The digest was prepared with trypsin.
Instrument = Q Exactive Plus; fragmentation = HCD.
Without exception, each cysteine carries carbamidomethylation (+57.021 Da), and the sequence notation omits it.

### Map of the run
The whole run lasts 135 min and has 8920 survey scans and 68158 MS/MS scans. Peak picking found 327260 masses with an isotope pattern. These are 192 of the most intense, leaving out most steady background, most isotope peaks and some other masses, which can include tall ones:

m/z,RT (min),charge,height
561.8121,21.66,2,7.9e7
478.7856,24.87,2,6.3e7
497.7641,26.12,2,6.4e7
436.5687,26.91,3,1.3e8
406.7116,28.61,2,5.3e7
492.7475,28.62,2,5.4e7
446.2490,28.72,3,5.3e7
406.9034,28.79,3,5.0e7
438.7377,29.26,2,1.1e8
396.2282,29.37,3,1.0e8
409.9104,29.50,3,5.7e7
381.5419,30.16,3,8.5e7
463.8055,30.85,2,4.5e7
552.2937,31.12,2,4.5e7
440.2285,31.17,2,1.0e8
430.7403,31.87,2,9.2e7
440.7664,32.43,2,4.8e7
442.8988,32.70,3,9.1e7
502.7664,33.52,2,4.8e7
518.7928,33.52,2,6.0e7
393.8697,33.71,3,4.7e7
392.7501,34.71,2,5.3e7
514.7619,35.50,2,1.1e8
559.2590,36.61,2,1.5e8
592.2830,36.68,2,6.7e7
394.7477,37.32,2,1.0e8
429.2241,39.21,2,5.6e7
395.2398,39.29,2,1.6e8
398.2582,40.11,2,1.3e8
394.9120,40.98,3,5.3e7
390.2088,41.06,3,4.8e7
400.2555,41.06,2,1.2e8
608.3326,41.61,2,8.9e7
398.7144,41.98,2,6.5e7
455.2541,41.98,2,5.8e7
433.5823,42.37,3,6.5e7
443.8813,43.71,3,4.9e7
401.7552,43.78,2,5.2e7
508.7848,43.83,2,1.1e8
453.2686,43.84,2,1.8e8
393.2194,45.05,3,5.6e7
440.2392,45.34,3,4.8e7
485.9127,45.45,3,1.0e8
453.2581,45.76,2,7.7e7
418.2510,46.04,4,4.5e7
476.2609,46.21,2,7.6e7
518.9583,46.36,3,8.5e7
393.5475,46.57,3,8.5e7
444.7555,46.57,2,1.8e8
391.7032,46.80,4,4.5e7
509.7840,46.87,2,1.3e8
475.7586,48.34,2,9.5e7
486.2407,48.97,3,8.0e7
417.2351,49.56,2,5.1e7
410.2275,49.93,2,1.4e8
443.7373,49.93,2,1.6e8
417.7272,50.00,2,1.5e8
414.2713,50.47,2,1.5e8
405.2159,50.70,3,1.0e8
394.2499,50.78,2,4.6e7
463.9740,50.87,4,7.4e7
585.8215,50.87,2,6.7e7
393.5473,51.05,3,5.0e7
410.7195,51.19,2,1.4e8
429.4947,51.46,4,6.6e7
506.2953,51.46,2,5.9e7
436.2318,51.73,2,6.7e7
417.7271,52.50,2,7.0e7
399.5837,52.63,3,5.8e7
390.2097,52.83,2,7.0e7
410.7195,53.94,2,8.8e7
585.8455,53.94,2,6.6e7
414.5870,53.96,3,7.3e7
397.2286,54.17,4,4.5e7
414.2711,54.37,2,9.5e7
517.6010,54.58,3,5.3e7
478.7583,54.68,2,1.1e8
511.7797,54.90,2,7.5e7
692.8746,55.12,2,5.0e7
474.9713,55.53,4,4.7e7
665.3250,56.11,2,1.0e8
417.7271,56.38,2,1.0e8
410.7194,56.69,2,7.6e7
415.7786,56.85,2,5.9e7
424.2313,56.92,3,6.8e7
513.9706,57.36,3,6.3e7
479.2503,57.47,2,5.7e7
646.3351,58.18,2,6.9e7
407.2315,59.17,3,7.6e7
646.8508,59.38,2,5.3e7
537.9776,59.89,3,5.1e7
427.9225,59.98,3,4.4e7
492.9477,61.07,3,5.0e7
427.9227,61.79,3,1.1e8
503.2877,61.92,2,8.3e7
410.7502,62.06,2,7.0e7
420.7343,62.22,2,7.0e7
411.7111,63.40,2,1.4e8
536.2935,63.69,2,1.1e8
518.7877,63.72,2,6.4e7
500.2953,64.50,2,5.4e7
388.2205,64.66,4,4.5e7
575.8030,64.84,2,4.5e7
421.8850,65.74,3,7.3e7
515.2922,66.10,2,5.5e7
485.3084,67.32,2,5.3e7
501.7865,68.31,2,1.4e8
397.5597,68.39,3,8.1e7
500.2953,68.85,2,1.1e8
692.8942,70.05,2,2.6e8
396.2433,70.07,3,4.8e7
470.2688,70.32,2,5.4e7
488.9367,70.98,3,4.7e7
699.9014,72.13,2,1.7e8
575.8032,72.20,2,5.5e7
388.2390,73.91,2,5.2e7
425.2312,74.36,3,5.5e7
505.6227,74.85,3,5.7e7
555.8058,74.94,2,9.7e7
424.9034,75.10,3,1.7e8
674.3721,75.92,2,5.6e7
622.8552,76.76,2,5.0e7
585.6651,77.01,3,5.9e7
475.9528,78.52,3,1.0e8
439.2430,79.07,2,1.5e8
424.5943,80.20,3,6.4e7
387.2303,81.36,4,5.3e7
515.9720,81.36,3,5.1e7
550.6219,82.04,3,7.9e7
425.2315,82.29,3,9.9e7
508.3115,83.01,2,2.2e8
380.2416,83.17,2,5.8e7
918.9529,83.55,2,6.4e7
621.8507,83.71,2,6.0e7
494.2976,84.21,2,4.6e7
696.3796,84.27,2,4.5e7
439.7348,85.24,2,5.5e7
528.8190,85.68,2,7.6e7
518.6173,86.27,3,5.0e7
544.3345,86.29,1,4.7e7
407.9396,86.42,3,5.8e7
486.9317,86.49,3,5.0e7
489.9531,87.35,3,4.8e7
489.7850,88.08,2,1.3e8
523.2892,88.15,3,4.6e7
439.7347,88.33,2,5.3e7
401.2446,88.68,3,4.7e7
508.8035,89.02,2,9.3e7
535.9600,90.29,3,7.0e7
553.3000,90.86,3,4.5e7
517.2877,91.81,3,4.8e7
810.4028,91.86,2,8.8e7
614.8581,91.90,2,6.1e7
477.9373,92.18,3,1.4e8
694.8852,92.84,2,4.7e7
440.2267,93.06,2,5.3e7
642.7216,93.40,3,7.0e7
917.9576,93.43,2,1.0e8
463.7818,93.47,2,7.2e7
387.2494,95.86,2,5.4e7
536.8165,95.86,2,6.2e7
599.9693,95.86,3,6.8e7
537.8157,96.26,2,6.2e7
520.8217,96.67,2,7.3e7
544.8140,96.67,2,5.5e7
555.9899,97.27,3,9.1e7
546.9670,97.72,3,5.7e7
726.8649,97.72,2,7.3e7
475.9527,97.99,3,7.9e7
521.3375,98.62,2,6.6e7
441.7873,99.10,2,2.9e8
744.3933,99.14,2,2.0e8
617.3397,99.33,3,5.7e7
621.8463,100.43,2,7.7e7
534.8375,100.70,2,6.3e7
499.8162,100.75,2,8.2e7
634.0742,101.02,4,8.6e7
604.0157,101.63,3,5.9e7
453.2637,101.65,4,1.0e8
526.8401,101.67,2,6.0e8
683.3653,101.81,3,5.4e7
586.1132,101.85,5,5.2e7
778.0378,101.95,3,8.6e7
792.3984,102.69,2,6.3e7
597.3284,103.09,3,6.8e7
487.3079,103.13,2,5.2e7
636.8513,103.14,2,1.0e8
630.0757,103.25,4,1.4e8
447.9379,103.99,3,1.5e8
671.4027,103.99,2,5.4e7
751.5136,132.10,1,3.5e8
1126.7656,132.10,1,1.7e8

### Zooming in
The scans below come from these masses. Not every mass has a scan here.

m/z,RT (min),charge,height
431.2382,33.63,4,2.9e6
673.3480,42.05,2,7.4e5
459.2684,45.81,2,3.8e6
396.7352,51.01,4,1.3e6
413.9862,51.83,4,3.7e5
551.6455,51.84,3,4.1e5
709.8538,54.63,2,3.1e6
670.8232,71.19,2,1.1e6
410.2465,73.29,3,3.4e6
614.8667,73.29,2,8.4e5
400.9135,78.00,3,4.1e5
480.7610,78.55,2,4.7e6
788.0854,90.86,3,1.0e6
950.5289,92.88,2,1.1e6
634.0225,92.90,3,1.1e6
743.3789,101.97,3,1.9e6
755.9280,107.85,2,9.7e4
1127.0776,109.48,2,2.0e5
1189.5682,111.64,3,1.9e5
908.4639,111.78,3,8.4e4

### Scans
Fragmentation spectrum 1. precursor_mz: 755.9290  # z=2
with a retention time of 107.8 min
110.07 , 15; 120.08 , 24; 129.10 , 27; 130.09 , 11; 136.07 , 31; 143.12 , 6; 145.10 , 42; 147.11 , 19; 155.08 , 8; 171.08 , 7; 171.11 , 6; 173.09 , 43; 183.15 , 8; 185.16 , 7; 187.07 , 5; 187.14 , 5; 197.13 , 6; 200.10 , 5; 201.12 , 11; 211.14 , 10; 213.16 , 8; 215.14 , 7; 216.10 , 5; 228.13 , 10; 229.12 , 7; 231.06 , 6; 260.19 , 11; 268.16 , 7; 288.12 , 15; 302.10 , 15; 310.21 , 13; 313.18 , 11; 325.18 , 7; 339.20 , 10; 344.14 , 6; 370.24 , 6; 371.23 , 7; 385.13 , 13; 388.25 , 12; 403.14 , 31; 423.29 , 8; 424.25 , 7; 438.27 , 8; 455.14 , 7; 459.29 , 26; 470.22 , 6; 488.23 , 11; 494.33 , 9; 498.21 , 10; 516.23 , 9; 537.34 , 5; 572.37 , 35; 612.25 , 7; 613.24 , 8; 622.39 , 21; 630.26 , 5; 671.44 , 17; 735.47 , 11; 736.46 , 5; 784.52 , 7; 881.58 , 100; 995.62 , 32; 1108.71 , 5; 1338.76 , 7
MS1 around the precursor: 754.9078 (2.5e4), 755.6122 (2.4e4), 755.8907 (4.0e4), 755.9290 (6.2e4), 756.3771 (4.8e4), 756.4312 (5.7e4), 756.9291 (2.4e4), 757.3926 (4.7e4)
First choice: TADDLNPLVLAQIK
Probability: 0.99
Other possibilities: none close
Fragment annotation: y1 = 147.11, y2 = 260.19, y3 = 388.25, y4 = 459.29, y5 = 572.37, y6 = 671.44, y7 = 784.52, y8 = 881.58, y9 = 995.62, y10 = 1108.71, y12 = 1338.76, b2 = 173.09, b3 = 288.12, b4 = 403.14, b5 = 516.23, b6 = 630.26, y1-H2O = 129.10, y1-NH3 = 130.09, y3-H2O = 370.24, y3-NH3 = 371.23, b2-H2O = 155.08, b4-H2O = 385.13, b5-H2O = 498.21, b6-H2O = 612.25, b6-NH3 = 613.24, a2 = 145.10, a5 = 488.23, int PL-CO = 183.15, int LV-CO = 185.16, int AD = 187.07, int AQ = 200.10, int DL-CO = 201.12, int PL = 211.14, int LV = 213.16, int LN = 228.13, int DL = 229.12, int DD = 231.06, int ADD = 302.10, int PLV = 310.21, int LAQ = 313.18, int LNP = 325.18, int DDL = 344.14, int PLVL = 423.29, int NPLV = 424.25, int LNPL = 438.27, int PLVLA = 494.33, int PLVLAQ = 622.39

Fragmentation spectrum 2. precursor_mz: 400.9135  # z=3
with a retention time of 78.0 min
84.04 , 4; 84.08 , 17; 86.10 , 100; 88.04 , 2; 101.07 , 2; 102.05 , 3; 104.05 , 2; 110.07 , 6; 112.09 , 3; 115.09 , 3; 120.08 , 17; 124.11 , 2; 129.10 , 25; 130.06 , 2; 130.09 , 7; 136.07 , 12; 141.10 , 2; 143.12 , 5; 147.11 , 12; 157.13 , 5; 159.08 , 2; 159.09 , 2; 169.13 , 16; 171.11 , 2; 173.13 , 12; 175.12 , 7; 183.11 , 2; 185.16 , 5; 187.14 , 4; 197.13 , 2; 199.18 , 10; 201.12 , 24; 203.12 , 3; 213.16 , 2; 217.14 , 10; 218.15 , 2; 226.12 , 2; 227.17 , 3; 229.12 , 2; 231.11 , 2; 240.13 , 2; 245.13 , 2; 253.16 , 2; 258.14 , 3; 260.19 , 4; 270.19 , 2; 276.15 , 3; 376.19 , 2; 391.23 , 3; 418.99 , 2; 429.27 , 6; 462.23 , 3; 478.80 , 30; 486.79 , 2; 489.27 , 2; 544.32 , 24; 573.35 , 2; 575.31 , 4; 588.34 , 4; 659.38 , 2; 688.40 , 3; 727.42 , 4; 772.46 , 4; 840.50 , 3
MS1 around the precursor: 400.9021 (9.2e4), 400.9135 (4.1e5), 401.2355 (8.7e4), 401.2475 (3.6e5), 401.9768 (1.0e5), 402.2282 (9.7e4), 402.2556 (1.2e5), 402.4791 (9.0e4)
First choice: IMVIRVLGGSR
Probability: 0.95
Other possibilities: none close
Fragment annotation: y1 = 175.12, y4 = 376.19, y5 = 489.27, y6 = 588.34, y8++ = 429.27, y9++ = 478.80, y10++ = 544.32, b2 = 245.13, y7-NH3 = 727.42, y8-NH3 = 840.50, a2 = 217.14, int LG-CO = 143.12, int LG = 171.11, int VI-CO = 185.16, int MV-CO = 203.12, int VI = 213.16, int MV = 231.11, int IR = 270.19, immonium L/I = 86.10, immonium M = 104.05, immonium R-NH3 = 112.09

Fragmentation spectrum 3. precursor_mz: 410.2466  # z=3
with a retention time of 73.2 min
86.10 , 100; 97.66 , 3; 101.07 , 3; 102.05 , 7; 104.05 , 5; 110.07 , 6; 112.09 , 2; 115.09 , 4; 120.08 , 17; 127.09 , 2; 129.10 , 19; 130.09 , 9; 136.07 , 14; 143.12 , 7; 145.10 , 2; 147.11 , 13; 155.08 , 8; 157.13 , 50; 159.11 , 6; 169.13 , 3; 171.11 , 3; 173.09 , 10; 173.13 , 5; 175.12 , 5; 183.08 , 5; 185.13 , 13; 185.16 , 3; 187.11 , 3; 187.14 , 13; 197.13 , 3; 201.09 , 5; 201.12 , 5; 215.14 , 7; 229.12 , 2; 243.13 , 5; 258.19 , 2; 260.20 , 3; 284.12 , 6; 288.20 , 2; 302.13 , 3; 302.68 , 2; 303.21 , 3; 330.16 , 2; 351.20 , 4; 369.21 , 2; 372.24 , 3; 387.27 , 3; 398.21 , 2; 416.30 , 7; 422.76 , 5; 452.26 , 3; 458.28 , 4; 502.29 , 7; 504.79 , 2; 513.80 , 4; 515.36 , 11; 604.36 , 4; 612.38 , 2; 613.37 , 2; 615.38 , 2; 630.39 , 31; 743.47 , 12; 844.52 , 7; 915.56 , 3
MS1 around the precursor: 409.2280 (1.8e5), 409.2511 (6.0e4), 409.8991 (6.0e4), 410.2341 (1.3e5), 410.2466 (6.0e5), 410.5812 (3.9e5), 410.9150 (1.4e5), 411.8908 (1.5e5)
First choice: ALEATIDVLRK
Probability: 0.99
Other possibilities: none close
Fragment annotation: y1 = 147.11, y2 = 303.21, y3 = 416.30, y4 = 515.36, y4++ = 258.19, y5 = 630.39, y6 = 743.47, y6++ = 372.24, y7 = 844.52, y7++ = 422.76, y8 = 915.56, y8++ = 458.28, b2 = 185.13, y1-H2O = 129.10, y1-NH3 = 130.09, y5-H2O = 612.38, y5-NH3 = 613.37, y9-H2O++ = 513.80, a2 = 157.13, int AT-CO = 145.10, int AT-H2O = 155.08, int AT = 173.09, int EA-H2O = 183.08, int TI-CO = 187.14, int TI-H2O = 197.13, int EA = 201.09, int ID-CO = 201.12, int TI = 215.14, int ID = 229.12, int LE = 243.13, int EAT-H2O = 284.12, int EAT = 302.13, int TID = 330.16, immonium L/I = 86.10, immonium E = 102.05, immonium R-NH3 = 112.09

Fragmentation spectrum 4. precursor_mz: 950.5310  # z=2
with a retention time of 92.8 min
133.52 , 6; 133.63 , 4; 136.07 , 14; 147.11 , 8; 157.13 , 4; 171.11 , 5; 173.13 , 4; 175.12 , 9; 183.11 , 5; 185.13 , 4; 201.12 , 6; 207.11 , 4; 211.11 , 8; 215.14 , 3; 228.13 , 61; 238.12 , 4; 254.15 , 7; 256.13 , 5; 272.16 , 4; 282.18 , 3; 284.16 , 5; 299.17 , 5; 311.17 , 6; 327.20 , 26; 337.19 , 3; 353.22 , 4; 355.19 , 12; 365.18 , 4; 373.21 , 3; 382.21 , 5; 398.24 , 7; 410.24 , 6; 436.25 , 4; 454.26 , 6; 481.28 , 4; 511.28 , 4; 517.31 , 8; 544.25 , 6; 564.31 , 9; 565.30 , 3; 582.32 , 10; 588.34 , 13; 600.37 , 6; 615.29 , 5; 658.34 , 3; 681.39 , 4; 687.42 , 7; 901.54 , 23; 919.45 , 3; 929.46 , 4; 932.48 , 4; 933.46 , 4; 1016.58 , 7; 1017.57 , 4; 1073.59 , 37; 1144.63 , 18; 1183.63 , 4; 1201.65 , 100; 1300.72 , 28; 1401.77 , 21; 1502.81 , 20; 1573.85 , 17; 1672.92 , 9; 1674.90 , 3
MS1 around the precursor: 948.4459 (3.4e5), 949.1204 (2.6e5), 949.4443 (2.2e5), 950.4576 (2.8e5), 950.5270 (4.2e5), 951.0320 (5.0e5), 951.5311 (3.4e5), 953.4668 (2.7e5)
First choice: VQVATTVGAGDTLVAGTIAR
Probability: 0.99
Other possibilities: none close
Fragment annotation: y1 = 175.12, y5 = 517.31, y6 = 588.34, y7 = 687.42, y9 = 901.54, y11 = 1073.59, y12 = 1144.63, y13 = 1201.65, y14 = 1300.72, y15 = 1401.77, y16 = 1502.81, y17 = 1573.85, y18 = 1672.92, b2 = 228.13, b3 = 327.20, b4 = 398.24, y13-H2O = 1183.63, b2-NH3 = 211.11, b5-H2O = 481.28, b6-H2O = 582.32, b7-H2O = 681.39, int IA-CO = 157.13, int VA = 171.11, int TV-CO = 173.13, int TV-H2O = 183.11, int IA = 185.13, int TV = 201.12, int TL = 215.14, int VAT-H2O = 254.15, int VAT = 272.16, int QVA = 299.17, int VATT = 373.21

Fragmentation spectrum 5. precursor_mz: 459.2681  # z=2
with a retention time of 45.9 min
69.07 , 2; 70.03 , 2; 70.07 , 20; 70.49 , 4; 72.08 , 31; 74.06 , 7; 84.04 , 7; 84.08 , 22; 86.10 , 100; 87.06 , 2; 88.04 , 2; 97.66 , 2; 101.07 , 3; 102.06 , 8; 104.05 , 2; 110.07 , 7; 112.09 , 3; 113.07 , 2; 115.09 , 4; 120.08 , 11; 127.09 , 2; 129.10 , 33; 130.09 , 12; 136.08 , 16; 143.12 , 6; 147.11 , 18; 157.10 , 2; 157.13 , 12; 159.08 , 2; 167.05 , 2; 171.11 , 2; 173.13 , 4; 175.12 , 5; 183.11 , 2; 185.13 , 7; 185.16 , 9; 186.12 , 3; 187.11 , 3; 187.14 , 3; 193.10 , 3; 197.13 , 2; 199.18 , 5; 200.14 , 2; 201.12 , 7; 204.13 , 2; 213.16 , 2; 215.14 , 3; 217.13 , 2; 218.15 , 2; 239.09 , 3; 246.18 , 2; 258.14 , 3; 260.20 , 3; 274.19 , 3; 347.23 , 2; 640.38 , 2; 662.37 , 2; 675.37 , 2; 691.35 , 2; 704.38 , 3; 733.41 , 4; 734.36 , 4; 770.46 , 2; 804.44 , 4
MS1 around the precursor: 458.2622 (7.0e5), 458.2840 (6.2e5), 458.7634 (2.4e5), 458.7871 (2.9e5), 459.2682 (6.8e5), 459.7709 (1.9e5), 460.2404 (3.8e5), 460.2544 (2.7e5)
First choice: LAADSITVK
Probability: 0.85
Other possibilities: none close
Fragment annotation: y1 = 147.11, y2 = 246.18, y3 = 347.23, y6 = 662.37, y7 = 733.41, y8 = 804.44, b2 = 185.13, y1-H2O = 129.10, y1-NH3 = 130.09, a2 = 157.13, int SI-CO = 173.13, int SI-H2O = 183.11, int IT-CO = 187.14, int IT-H2O = 197.13, int SI = 201.12, int IT = 215.14, immonium V = 72.08, immonium T = 74.06, immonium K-NH3 = 84.08, immonium L/I = 86.10, immonium D = 88.04

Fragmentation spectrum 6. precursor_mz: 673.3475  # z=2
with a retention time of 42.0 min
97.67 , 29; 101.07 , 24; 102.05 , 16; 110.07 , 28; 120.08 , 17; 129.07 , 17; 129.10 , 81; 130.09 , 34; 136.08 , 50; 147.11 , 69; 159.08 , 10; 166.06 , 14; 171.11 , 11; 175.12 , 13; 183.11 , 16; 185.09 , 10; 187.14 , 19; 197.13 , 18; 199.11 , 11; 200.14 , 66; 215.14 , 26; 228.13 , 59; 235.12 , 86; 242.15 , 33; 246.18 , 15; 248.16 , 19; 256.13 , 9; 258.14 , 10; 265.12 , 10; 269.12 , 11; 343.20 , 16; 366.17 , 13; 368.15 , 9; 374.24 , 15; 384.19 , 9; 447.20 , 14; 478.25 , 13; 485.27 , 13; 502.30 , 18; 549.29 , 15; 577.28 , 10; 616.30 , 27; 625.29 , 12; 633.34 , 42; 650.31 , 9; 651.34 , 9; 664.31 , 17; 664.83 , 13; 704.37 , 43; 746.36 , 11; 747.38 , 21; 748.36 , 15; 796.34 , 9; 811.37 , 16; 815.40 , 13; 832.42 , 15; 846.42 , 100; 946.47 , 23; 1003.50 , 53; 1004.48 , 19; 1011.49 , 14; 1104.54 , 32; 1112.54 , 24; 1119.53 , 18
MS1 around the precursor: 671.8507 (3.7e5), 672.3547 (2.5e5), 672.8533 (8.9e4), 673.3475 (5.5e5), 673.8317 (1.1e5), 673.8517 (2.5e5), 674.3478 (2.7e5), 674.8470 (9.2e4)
First choice: GALTGNQAMQQVK
Probability: 0.99
Other possibilities: none close
Fragment annotation: y1 = 147.11, y2 = 246.18, y3 = 374.24, y4 = 502.30, y5 = 633.34, y6 = 704.37, y7 = 832.42, y8 = 946.47, y9 = 1003.50, y10 = 1104.54, b2 = 129.07, b3 = 242.15, b4 = 343.20, y1-H2O = 129.10, y1-NH3 = 130.09, y4-NH3 = 485.27, y7-NH3 = 815.40, b7-NH3 = 625.29, a2 = 101.07, p-NH3++ = 664.83

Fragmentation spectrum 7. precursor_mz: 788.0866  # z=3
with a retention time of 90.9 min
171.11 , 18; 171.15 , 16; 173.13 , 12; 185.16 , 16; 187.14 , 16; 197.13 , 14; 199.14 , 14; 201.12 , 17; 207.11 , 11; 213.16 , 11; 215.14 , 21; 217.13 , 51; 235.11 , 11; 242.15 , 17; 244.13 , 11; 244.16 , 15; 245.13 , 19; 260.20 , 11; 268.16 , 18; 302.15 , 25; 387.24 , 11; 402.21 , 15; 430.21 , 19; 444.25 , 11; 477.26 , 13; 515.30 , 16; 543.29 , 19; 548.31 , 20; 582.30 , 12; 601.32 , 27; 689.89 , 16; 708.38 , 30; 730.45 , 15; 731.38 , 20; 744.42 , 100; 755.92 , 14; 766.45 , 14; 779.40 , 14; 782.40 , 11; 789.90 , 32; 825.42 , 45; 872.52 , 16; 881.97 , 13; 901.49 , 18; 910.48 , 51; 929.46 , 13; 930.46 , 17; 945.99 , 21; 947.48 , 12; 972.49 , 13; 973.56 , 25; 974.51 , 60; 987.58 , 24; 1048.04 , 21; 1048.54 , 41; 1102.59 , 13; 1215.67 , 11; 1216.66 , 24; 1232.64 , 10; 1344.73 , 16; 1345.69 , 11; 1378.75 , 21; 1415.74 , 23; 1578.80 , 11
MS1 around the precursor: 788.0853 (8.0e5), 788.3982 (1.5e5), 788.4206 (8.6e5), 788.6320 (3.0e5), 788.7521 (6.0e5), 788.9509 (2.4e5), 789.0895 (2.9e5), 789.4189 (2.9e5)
First choice: IGPFGAGLAYAQNETKPVAGSSVK
Probability: 0.99
Other possibilities: none close
Fragment annotation: y5 = 477.26, y6 = 548.31, y8 = 744.42, y9 = 872.52, y10 = 973.56, y11 = 1102.59, y12 = 1216.66, y14 = 1415.74, y14++ = 708.38, y15 = 1578.80, y15++ = 789.90, y16++ = 825.42, y17++ = 881.97, y18++ = 910.48, y19++ = 945.99, y20++ = 974.51, y21++ = 1048.04, y22+++ = 731.38, b2 = 171.11, b3 = 268.16, b6 = 543.29, b10 = 947.48, b7-H2O = 582.30, p-NH3+++ = 782.40, int PV = 197.13, int AY-CO = 207.11, int PF-CO = 217.13, int AY = 235.11, int AGL = 242.15, int PF = 245.13, int GPF = 302.15, int PFGAG = 430.21, y21++ M+1 = 1048.54

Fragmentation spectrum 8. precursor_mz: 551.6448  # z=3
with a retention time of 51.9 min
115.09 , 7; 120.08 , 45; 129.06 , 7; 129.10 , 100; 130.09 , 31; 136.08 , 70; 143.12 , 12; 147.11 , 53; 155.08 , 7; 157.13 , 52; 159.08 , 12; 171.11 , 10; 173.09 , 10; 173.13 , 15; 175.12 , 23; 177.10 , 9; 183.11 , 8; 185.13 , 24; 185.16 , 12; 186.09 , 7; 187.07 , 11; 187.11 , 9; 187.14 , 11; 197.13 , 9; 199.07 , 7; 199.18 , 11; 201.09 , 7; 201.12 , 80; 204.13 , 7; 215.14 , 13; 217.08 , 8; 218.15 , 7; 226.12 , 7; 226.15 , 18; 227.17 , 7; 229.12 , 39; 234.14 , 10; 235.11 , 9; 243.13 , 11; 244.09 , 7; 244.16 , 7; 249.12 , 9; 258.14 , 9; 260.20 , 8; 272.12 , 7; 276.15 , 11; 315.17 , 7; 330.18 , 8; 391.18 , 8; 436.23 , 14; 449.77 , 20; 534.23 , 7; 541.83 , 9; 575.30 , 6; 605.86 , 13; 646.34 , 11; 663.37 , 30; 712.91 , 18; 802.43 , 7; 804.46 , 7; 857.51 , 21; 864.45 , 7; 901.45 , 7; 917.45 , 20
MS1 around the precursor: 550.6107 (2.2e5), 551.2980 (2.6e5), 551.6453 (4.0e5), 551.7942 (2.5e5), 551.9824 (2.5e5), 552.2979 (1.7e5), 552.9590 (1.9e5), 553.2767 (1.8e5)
First choice: DLVDGAPKPVKEGISK
Probability: 0.90
Other possibilities: none close
Fragment annotation: y1 = 147.11, y2 = 234.14, y8 = 857.51, y10++ = 541.83, y12++ = 605.86, y13++ = 663.37, y14++ = 712.91, b2 = 229.12, y1-H2O = 129.10, y1-NH3 = 130.09, y5-H2O++ = 258.14, a2 = 201.12, int GAP = 226.12, int DGA = 244.09, int VDG = 272.12, int KEG = 315.17

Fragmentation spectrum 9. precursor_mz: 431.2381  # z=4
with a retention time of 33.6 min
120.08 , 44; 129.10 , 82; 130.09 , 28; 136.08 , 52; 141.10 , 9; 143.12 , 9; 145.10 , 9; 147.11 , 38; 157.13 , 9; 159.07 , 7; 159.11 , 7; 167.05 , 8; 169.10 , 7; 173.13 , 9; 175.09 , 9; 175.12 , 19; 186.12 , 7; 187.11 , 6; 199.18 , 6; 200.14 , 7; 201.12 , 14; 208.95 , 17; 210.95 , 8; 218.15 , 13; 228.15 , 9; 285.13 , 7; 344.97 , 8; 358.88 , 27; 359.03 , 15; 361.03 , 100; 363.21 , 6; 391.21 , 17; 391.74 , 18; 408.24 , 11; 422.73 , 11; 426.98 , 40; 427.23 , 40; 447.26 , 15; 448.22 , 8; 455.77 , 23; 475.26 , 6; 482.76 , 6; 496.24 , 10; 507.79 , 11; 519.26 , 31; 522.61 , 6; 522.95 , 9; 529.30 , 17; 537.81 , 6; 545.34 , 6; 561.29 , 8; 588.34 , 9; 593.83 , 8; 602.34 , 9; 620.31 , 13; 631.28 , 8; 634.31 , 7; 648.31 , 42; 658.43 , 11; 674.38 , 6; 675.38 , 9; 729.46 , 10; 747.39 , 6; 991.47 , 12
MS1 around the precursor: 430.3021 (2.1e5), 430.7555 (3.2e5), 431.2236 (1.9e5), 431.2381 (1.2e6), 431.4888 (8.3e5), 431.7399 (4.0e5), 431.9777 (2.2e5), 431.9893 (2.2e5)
First choice: R[+14.0157]GYQEIKTPIM[+15.9949]LDK
Probability: 0.30
Other possibilities: none close
Fragment annotation: y1 = 147.11, y9++ = 537.81, y9+++ = 358.88, y10++ = 602.34, b2 = 228.15, b3 = 391.21, b4 = 519.26, b5 = 648.31, y1-H2O = 129.10, y1-NH3 = 130.09, y9-NH3++ = 529.30, y10-NH3++ = 593.83, b5-NH3 = 631.28, a3 = 363.21, a5 = 620.31, p-NH3++++ = 426.98, immonium Y = 136.08, p-NH3++++ M+1 = 427.23

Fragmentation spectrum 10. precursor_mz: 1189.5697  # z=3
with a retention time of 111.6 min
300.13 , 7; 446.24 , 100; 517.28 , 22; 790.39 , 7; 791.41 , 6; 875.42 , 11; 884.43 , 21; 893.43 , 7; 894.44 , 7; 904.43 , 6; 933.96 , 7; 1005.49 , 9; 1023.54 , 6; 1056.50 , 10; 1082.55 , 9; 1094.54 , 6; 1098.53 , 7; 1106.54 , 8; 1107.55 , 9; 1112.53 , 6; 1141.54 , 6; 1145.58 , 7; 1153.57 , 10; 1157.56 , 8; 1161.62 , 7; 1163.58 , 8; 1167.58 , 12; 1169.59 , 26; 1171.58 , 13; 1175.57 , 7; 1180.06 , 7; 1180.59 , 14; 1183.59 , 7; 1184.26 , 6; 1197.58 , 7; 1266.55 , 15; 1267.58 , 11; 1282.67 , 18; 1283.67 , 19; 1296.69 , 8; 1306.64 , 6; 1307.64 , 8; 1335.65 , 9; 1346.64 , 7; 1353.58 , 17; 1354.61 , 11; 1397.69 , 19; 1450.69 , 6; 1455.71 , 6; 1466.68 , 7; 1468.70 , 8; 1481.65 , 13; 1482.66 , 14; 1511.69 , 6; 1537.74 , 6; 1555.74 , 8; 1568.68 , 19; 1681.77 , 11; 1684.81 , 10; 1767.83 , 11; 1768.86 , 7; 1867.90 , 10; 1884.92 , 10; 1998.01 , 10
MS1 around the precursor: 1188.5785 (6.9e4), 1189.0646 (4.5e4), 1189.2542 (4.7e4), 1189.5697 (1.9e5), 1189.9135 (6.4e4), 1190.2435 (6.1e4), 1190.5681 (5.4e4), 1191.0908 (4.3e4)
First choice: TVVYNVNHEILDGTETVISGASCTTNCLAPMAK at M+1
Probability: 0.99
Other possibilities: none close
Fragment annotation: y4 = 446.24, y5 = 517.28, y7 = 790.39, y8 = 904.43, y9 = 1005.49, y10 = 1106.54, y11 = 1266.55, y12 = 1353.58, y14 = 1481.65, y15 = 1568.68, y16 = 1681.77, b9 = 1056.50, b10 = 1169.59, b11 = 1282.67, b12 = 1397.69, b14 = 1555.74, b15 = 1684.81, b16++ = 893.43, b17 = 1884.92, b18 = 1998.01, b14-H2O = 1537.74, b16-H2O = 1767.83, b16-H2O++ = 884.43, b17-NH3 = 1867.90, b17-H2O++ = 933.96, b21-NH3++ = 1098.53, b22-H2O++ = 1141.54, int APM = 300.13, y10 M+1 = 1107.55, b11 M+1 = 1283.67, y14 M+1 = 1482.66

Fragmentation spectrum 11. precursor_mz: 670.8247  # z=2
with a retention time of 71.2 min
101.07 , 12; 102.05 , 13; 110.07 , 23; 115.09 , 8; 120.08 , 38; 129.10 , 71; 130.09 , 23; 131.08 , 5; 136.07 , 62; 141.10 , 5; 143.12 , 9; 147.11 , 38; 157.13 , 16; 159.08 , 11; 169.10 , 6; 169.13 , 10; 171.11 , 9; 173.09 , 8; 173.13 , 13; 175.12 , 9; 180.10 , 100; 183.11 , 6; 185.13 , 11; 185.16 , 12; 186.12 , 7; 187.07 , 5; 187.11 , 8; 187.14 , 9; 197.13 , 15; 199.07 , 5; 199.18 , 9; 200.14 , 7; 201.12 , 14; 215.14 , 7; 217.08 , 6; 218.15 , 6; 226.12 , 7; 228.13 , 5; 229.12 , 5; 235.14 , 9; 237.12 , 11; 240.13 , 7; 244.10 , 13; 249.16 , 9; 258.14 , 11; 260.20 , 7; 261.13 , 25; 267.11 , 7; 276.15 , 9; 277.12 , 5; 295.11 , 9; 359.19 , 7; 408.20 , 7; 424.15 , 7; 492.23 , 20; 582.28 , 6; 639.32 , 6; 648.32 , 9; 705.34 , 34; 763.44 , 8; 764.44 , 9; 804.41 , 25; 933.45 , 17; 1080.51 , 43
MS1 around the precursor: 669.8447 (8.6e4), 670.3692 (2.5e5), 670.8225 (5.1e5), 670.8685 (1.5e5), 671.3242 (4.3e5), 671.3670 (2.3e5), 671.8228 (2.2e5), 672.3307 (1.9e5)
First choice: IM[+15.9949]FEVGGVSEEK
Probability: 0.99
Other possibilities: none close
Fragment annotation: y1 = 147.11, y2 = 276.15, y4 = 492.23, y6 = 648.32, y7 = 705.34, y8 = 804.41, y9 = 933.45, y10 = 1080.51, b2 = 261.13, b3 = 408.20, y1-H2O = 129.10, y1-NH3 = 130.09, y2-H2O = 258.14, b2-CH4SO = 197.13, int M[+15.9949]FE = 424.15, immonium E = 102.05, immonium F = 120.08

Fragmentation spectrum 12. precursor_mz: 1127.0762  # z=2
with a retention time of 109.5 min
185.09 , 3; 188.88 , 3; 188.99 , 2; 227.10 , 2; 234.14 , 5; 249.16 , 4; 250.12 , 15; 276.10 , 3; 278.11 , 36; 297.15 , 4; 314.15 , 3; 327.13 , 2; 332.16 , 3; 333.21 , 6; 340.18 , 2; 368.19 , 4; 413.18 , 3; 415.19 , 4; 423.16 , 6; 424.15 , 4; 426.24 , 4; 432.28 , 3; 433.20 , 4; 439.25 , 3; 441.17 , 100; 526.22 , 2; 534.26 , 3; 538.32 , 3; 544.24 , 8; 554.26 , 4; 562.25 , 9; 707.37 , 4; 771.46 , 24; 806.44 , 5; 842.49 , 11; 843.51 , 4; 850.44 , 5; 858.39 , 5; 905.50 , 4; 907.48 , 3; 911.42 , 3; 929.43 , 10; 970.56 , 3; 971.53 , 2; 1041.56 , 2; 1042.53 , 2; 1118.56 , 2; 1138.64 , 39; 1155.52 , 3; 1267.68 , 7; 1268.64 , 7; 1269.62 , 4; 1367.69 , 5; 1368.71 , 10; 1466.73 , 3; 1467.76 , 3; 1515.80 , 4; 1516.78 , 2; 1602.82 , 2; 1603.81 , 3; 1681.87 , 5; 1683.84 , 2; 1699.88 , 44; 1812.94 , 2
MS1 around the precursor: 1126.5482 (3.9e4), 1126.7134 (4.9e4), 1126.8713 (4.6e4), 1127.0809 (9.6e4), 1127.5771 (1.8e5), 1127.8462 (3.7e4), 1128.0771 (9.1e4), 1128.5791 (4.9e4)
First choice: NYYIPSFTEPAQAPELVVSK
Probability: 0.99
Other possibilities: none close
Fragment annotation: y2 = 234.14, y3 = 333.21, y4 = 432.28, y7 = 771.46, y8 = 842.49, y9 = 970.56, y11 = 1138.64, y12 = 1267.68, y14 = 1515.80, y15 = 1602.82, y16 = 1699.88, y16++ = 850.44, b2 = 278.11, b3 = 441.17, b4 = 554.26, y16-H2O = 1681.87, b3-H2O = 423.16, b3-NH3 = 424.15, a2 = 250.12, a3 = 413.18, p-NH3++ = 1118.56, int PS = 185.09, int EP = 227.10, int PAQ = 297.15, int PSF-H2O = 314.15, int YY = 327.13, int PSF = 332.16, int PEL = 340.18, int PAQA = 368.19, int PSFT = 433.20, int PELV = 439.25, int PELVV = 538.32, int PSFTE = 562.25

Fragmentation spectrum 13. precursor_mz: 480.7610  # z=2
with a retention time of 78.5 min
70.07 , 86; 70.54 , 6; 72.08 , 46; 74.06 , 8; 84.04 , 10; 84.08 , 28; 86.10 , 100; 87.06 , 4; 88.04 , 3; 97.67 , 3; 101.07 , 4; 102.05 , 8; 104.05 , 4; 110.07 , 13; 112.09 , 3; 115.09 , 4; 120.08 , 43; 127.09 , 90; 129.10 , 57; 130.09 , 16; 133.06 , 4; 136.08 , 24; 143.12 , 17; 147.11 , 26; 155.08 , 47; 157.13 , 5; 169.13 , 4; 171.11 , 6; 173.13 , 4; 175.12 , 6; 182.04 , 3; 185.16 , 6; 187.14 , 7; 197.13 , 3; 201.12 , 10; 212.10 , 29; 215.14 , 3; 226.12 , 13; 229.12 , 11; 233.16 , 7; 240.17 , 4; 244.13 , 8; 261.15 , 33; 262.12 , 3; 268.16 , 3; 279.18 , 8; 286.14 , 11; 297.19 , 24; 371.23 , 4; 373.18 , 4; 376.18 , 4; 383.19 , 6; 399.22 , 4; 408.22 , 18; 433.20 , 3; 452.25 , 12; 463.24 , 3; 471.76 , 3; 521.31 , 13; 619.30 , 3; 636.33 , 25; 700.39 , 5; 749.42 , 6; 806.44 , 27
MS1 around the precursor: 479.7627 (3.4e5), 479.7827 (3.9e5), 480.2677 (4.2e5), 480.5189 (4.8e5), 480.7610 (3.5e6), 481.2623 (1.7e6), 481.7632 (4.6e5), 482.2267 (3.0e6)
First choice: GPGIDLFNK
Probability: 0.99
Other possibilities: none close
Fragment annotation: y1 = 147.11, y2 = 261.15, y3 = 408.22, y4 = 521.31, y5 = 636.33, y6 = 749.42, y7 = 806.44, y8++ = 452.25, b2 = 155.08, b3 = 212.10, y1-H2O = 129.10, y1-NH3 = 130.09, y2-NH3 = 244.13, y5-NH3 = 619.30, a2 = 127.09, p-H2O++ = 471.76, int GI-CO = 143.12, int GI = 171.11, int ID-CO = 201.12, int ID = 229.12, int FN = 262.12, int PGI = 268.16, int GID = 286.14, int DLF = 376.18, int PGID = 383.19, int GIDL = 399.22, immonium P = 70.07, immonium K-NH3 = 84.08, immonium L/I = 86.10, immonium N = 87.06, immonium D = 88.04, immonium F = 120.08

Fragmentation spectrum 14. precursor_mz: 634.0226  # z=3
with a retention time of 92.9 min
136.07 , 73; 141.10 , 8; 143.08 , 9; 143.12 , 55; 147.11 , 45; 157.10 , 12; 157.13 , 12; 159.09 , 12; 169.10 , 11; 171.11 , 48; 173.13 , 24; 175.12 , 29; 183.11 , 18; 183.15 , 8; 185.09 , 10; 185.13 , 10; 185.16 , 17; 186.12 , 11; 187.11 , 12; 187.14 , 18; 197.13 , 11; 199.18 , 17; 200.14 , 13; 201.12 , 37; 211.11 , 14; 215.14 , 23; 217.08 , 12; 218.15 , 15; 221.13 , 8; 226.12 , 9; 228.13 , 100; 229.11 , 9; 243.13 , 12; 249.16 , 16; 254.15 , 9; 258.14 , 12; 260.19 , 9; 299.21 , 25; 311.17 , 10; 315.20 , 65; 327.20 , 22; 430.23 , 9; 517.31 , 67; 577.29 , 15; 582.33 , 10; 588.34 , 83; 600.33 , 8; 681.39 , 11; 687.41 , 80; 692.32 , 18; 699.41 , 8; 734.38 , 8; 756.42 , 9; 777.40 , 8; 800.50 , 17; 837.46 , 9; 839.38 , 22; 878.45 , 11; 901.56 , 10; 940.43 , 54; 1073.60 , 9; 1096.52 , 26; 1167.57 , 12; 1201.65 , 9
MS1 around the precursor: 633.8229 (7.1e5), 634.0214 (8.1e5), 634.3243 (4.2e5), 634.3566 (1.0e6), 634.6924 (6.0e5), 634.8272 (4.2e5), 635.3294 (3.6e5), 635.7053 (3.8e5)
Same neutral mass as scan 4, at another charge and at about the same time. The peaks in common include scan 4's b3, y1, y5, y6, y7, y9, y11 and y13.
First choice: VQVATTVGAGDTLVAGTIAR
Probability: 0.99
Other possibilities: none close
Fragment annotation: y1 = 175.12, y5 = 517.31, y6 = 588.34, y7 = 687.41, y8 = 800.50, y9 = 901.56, y11 = 1073.60, y13 = 1201.65, b2 = 228.13, b3 = 327.20, b6 = 600.33, b7 = 699.41, b8 = 756.42, b2-NH3 = 211.11, b6-H2O = 582.33, b7-H2O = 681.39, a2 = 200.14, a3 = 299.21, int TVG = 258.14

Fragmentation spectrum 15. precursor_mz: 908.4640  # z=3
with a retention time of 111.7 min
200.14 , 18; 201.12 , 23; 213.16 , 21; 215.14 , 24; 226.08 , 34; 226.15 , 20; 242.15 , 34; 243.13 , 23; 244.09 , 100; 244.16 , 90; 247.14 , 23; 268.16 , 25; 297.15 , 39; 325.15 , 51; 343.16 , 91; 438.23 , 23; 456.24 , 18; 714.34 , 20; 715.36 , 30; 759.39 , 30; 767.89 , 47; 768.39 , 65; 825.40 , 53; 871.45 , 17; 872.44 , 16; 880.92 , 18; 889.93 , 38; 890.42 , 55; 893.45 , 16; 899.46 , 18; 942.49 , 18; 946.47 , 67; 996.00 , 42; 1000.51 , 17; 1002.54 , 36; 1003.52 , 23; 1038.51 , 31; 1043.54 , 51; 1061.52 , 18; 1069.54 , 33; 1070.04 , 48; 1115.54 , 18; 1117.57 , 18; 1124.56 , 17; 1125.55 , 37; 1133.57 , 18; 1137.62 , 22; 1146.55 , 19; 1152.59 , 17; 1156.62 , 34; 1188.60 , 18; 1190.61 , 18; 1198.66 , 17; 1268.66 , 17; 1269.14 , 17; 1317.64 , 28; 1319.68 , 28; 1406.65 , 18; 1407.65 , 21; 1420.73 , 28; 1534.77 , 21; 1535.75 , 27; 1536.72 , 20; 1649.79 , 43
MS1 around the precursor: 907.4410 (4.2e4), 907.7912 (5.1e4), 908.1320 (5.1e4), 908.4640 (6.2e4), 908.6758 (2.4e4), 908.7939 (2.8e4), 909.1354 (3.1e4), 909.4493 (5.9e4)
First choice: ENVLQFVLEDNTYITARPSGTEPK at M+2
Probability: 0.99
Other possibilities: none close
Fragment annotation: y2 = 244.16, y7 = 715.36, y8 = 871.45, y9 = 942.49, y10 = 1043.54, y11 = 1156.62, y12 = 1319.68, y13 = 1420.73, y14 = 1534.77, y14++ = 767.89, y15 = 1649.79, y15++ = 825.40, y16++ = 889.93, y17++ = 946.47, y18++ = 996.00, y19++ = 1069.54, y20++ = 1133.57, b2 = 244.09, b3 = 343.16, b4 = 456.24, b20++ = 1124.56, y2-H2O = 226.15, y16-H2O++ = 880.92, b2-H2O = 226.08, b3-H2O = 325.15, b4-H2O = 438.23, b6-NH3 = 714.34, b20-H2O++ = 1115.54, int VL = 213.16, int IT = 215.14, int LQ = 242.15, int LE = 243.13, int FV = 247.14, y14++ M+1 = 768.39, y16++ M+1 = 890.42, y19++ M+1 = 1070.04

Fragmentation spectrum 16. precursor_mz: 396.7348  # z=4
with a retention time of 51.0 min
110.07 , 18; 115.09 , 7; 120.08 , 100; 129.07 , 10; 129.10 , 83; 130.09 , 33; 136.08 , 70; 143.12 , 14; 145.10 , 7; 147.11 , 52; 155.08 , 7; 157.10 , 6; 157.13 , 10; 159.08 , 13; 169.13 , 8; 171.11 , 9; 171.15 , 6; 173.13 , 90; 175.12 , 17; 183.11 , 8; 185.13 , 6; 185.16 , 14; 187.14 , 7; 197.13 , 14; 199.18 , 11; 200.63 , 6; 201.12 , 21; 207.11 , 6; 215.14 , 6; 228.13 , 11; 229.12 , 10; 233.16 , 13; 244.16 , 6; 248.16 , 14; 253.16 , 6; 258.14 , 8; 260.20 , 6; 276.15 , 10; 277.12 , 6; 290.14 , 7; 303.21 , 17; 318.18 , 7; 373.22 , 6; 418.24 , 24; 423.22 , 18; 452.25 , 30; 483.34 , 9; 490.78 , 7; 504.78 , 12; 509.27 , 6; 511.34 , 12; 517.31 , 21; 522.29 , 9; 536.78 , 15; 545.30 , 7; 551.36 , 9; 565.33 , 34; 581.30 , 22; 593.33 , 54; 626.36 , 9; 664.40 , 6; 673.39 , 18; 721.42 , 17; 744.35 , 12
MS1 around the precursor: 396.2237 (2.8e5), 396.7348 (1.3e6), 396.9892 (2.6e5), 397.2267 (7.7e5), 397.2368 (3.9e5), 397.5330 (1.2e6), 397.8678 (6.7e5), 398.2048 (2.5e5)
First choice: IIRGALDTAGVVN[+0.9840]RK
Probability: 0.75
Other possibilities: none close
Fragment annotation: y1 = 147.11, y2 = 303.21, y3 = 418.24, y4 = 517.31, y6 = 673.39, b5 = 511.34, y1-H2O = 129.10, y1-NH3 = 130.09, b7-H2O = 721.42, a2 = 199.18, a5 = 483.34

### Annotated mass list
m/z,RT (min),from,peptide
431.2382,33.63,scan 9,R[+14.0157]GYQEIKTPIM[+15.9949]LDK (only a guess)
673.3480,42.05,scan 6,GALTGNQAMQQVK
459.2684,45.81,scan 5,LAADSITVK
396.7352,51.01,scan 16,IIRGALDTAGVVN[+0.9840]RK (uncertain)
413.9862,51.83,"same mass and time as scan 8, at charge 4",DLVDGAPKPVKEGISK
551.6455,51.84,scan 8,DLVDGAPKPVKEGISK
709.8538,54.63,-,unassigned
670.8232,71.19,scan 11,IM[+15.9949]FEVGGVSEEK
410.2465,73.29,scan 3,ALEATIDVLRK
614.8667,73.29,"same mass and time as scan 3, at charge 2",ALEATIDVLRK
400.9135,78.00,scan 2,IMVIRVLGGSR
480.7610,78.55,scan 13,GPGIDLFNK
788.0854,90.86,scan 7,IGPFGAGLAYAQNETKPVAGSSVK
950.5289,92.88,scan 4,VQVATTVGAGDTLVAGTIAR
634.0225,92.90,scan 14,VQVATTVGAGDTLVAGTIAR
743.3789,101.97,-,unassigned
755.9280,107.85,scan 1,TADDLNPLVLAQIK
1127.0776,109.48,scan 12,NYYIPSFTEPAQAPELVVSK
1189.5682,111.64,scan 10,TVVYNVNHEILDGTETVISGASCTTNCLAPMAK at M+1
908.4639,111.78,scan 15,ENVLQFVLEDNTYITARPSGTEPK at M+2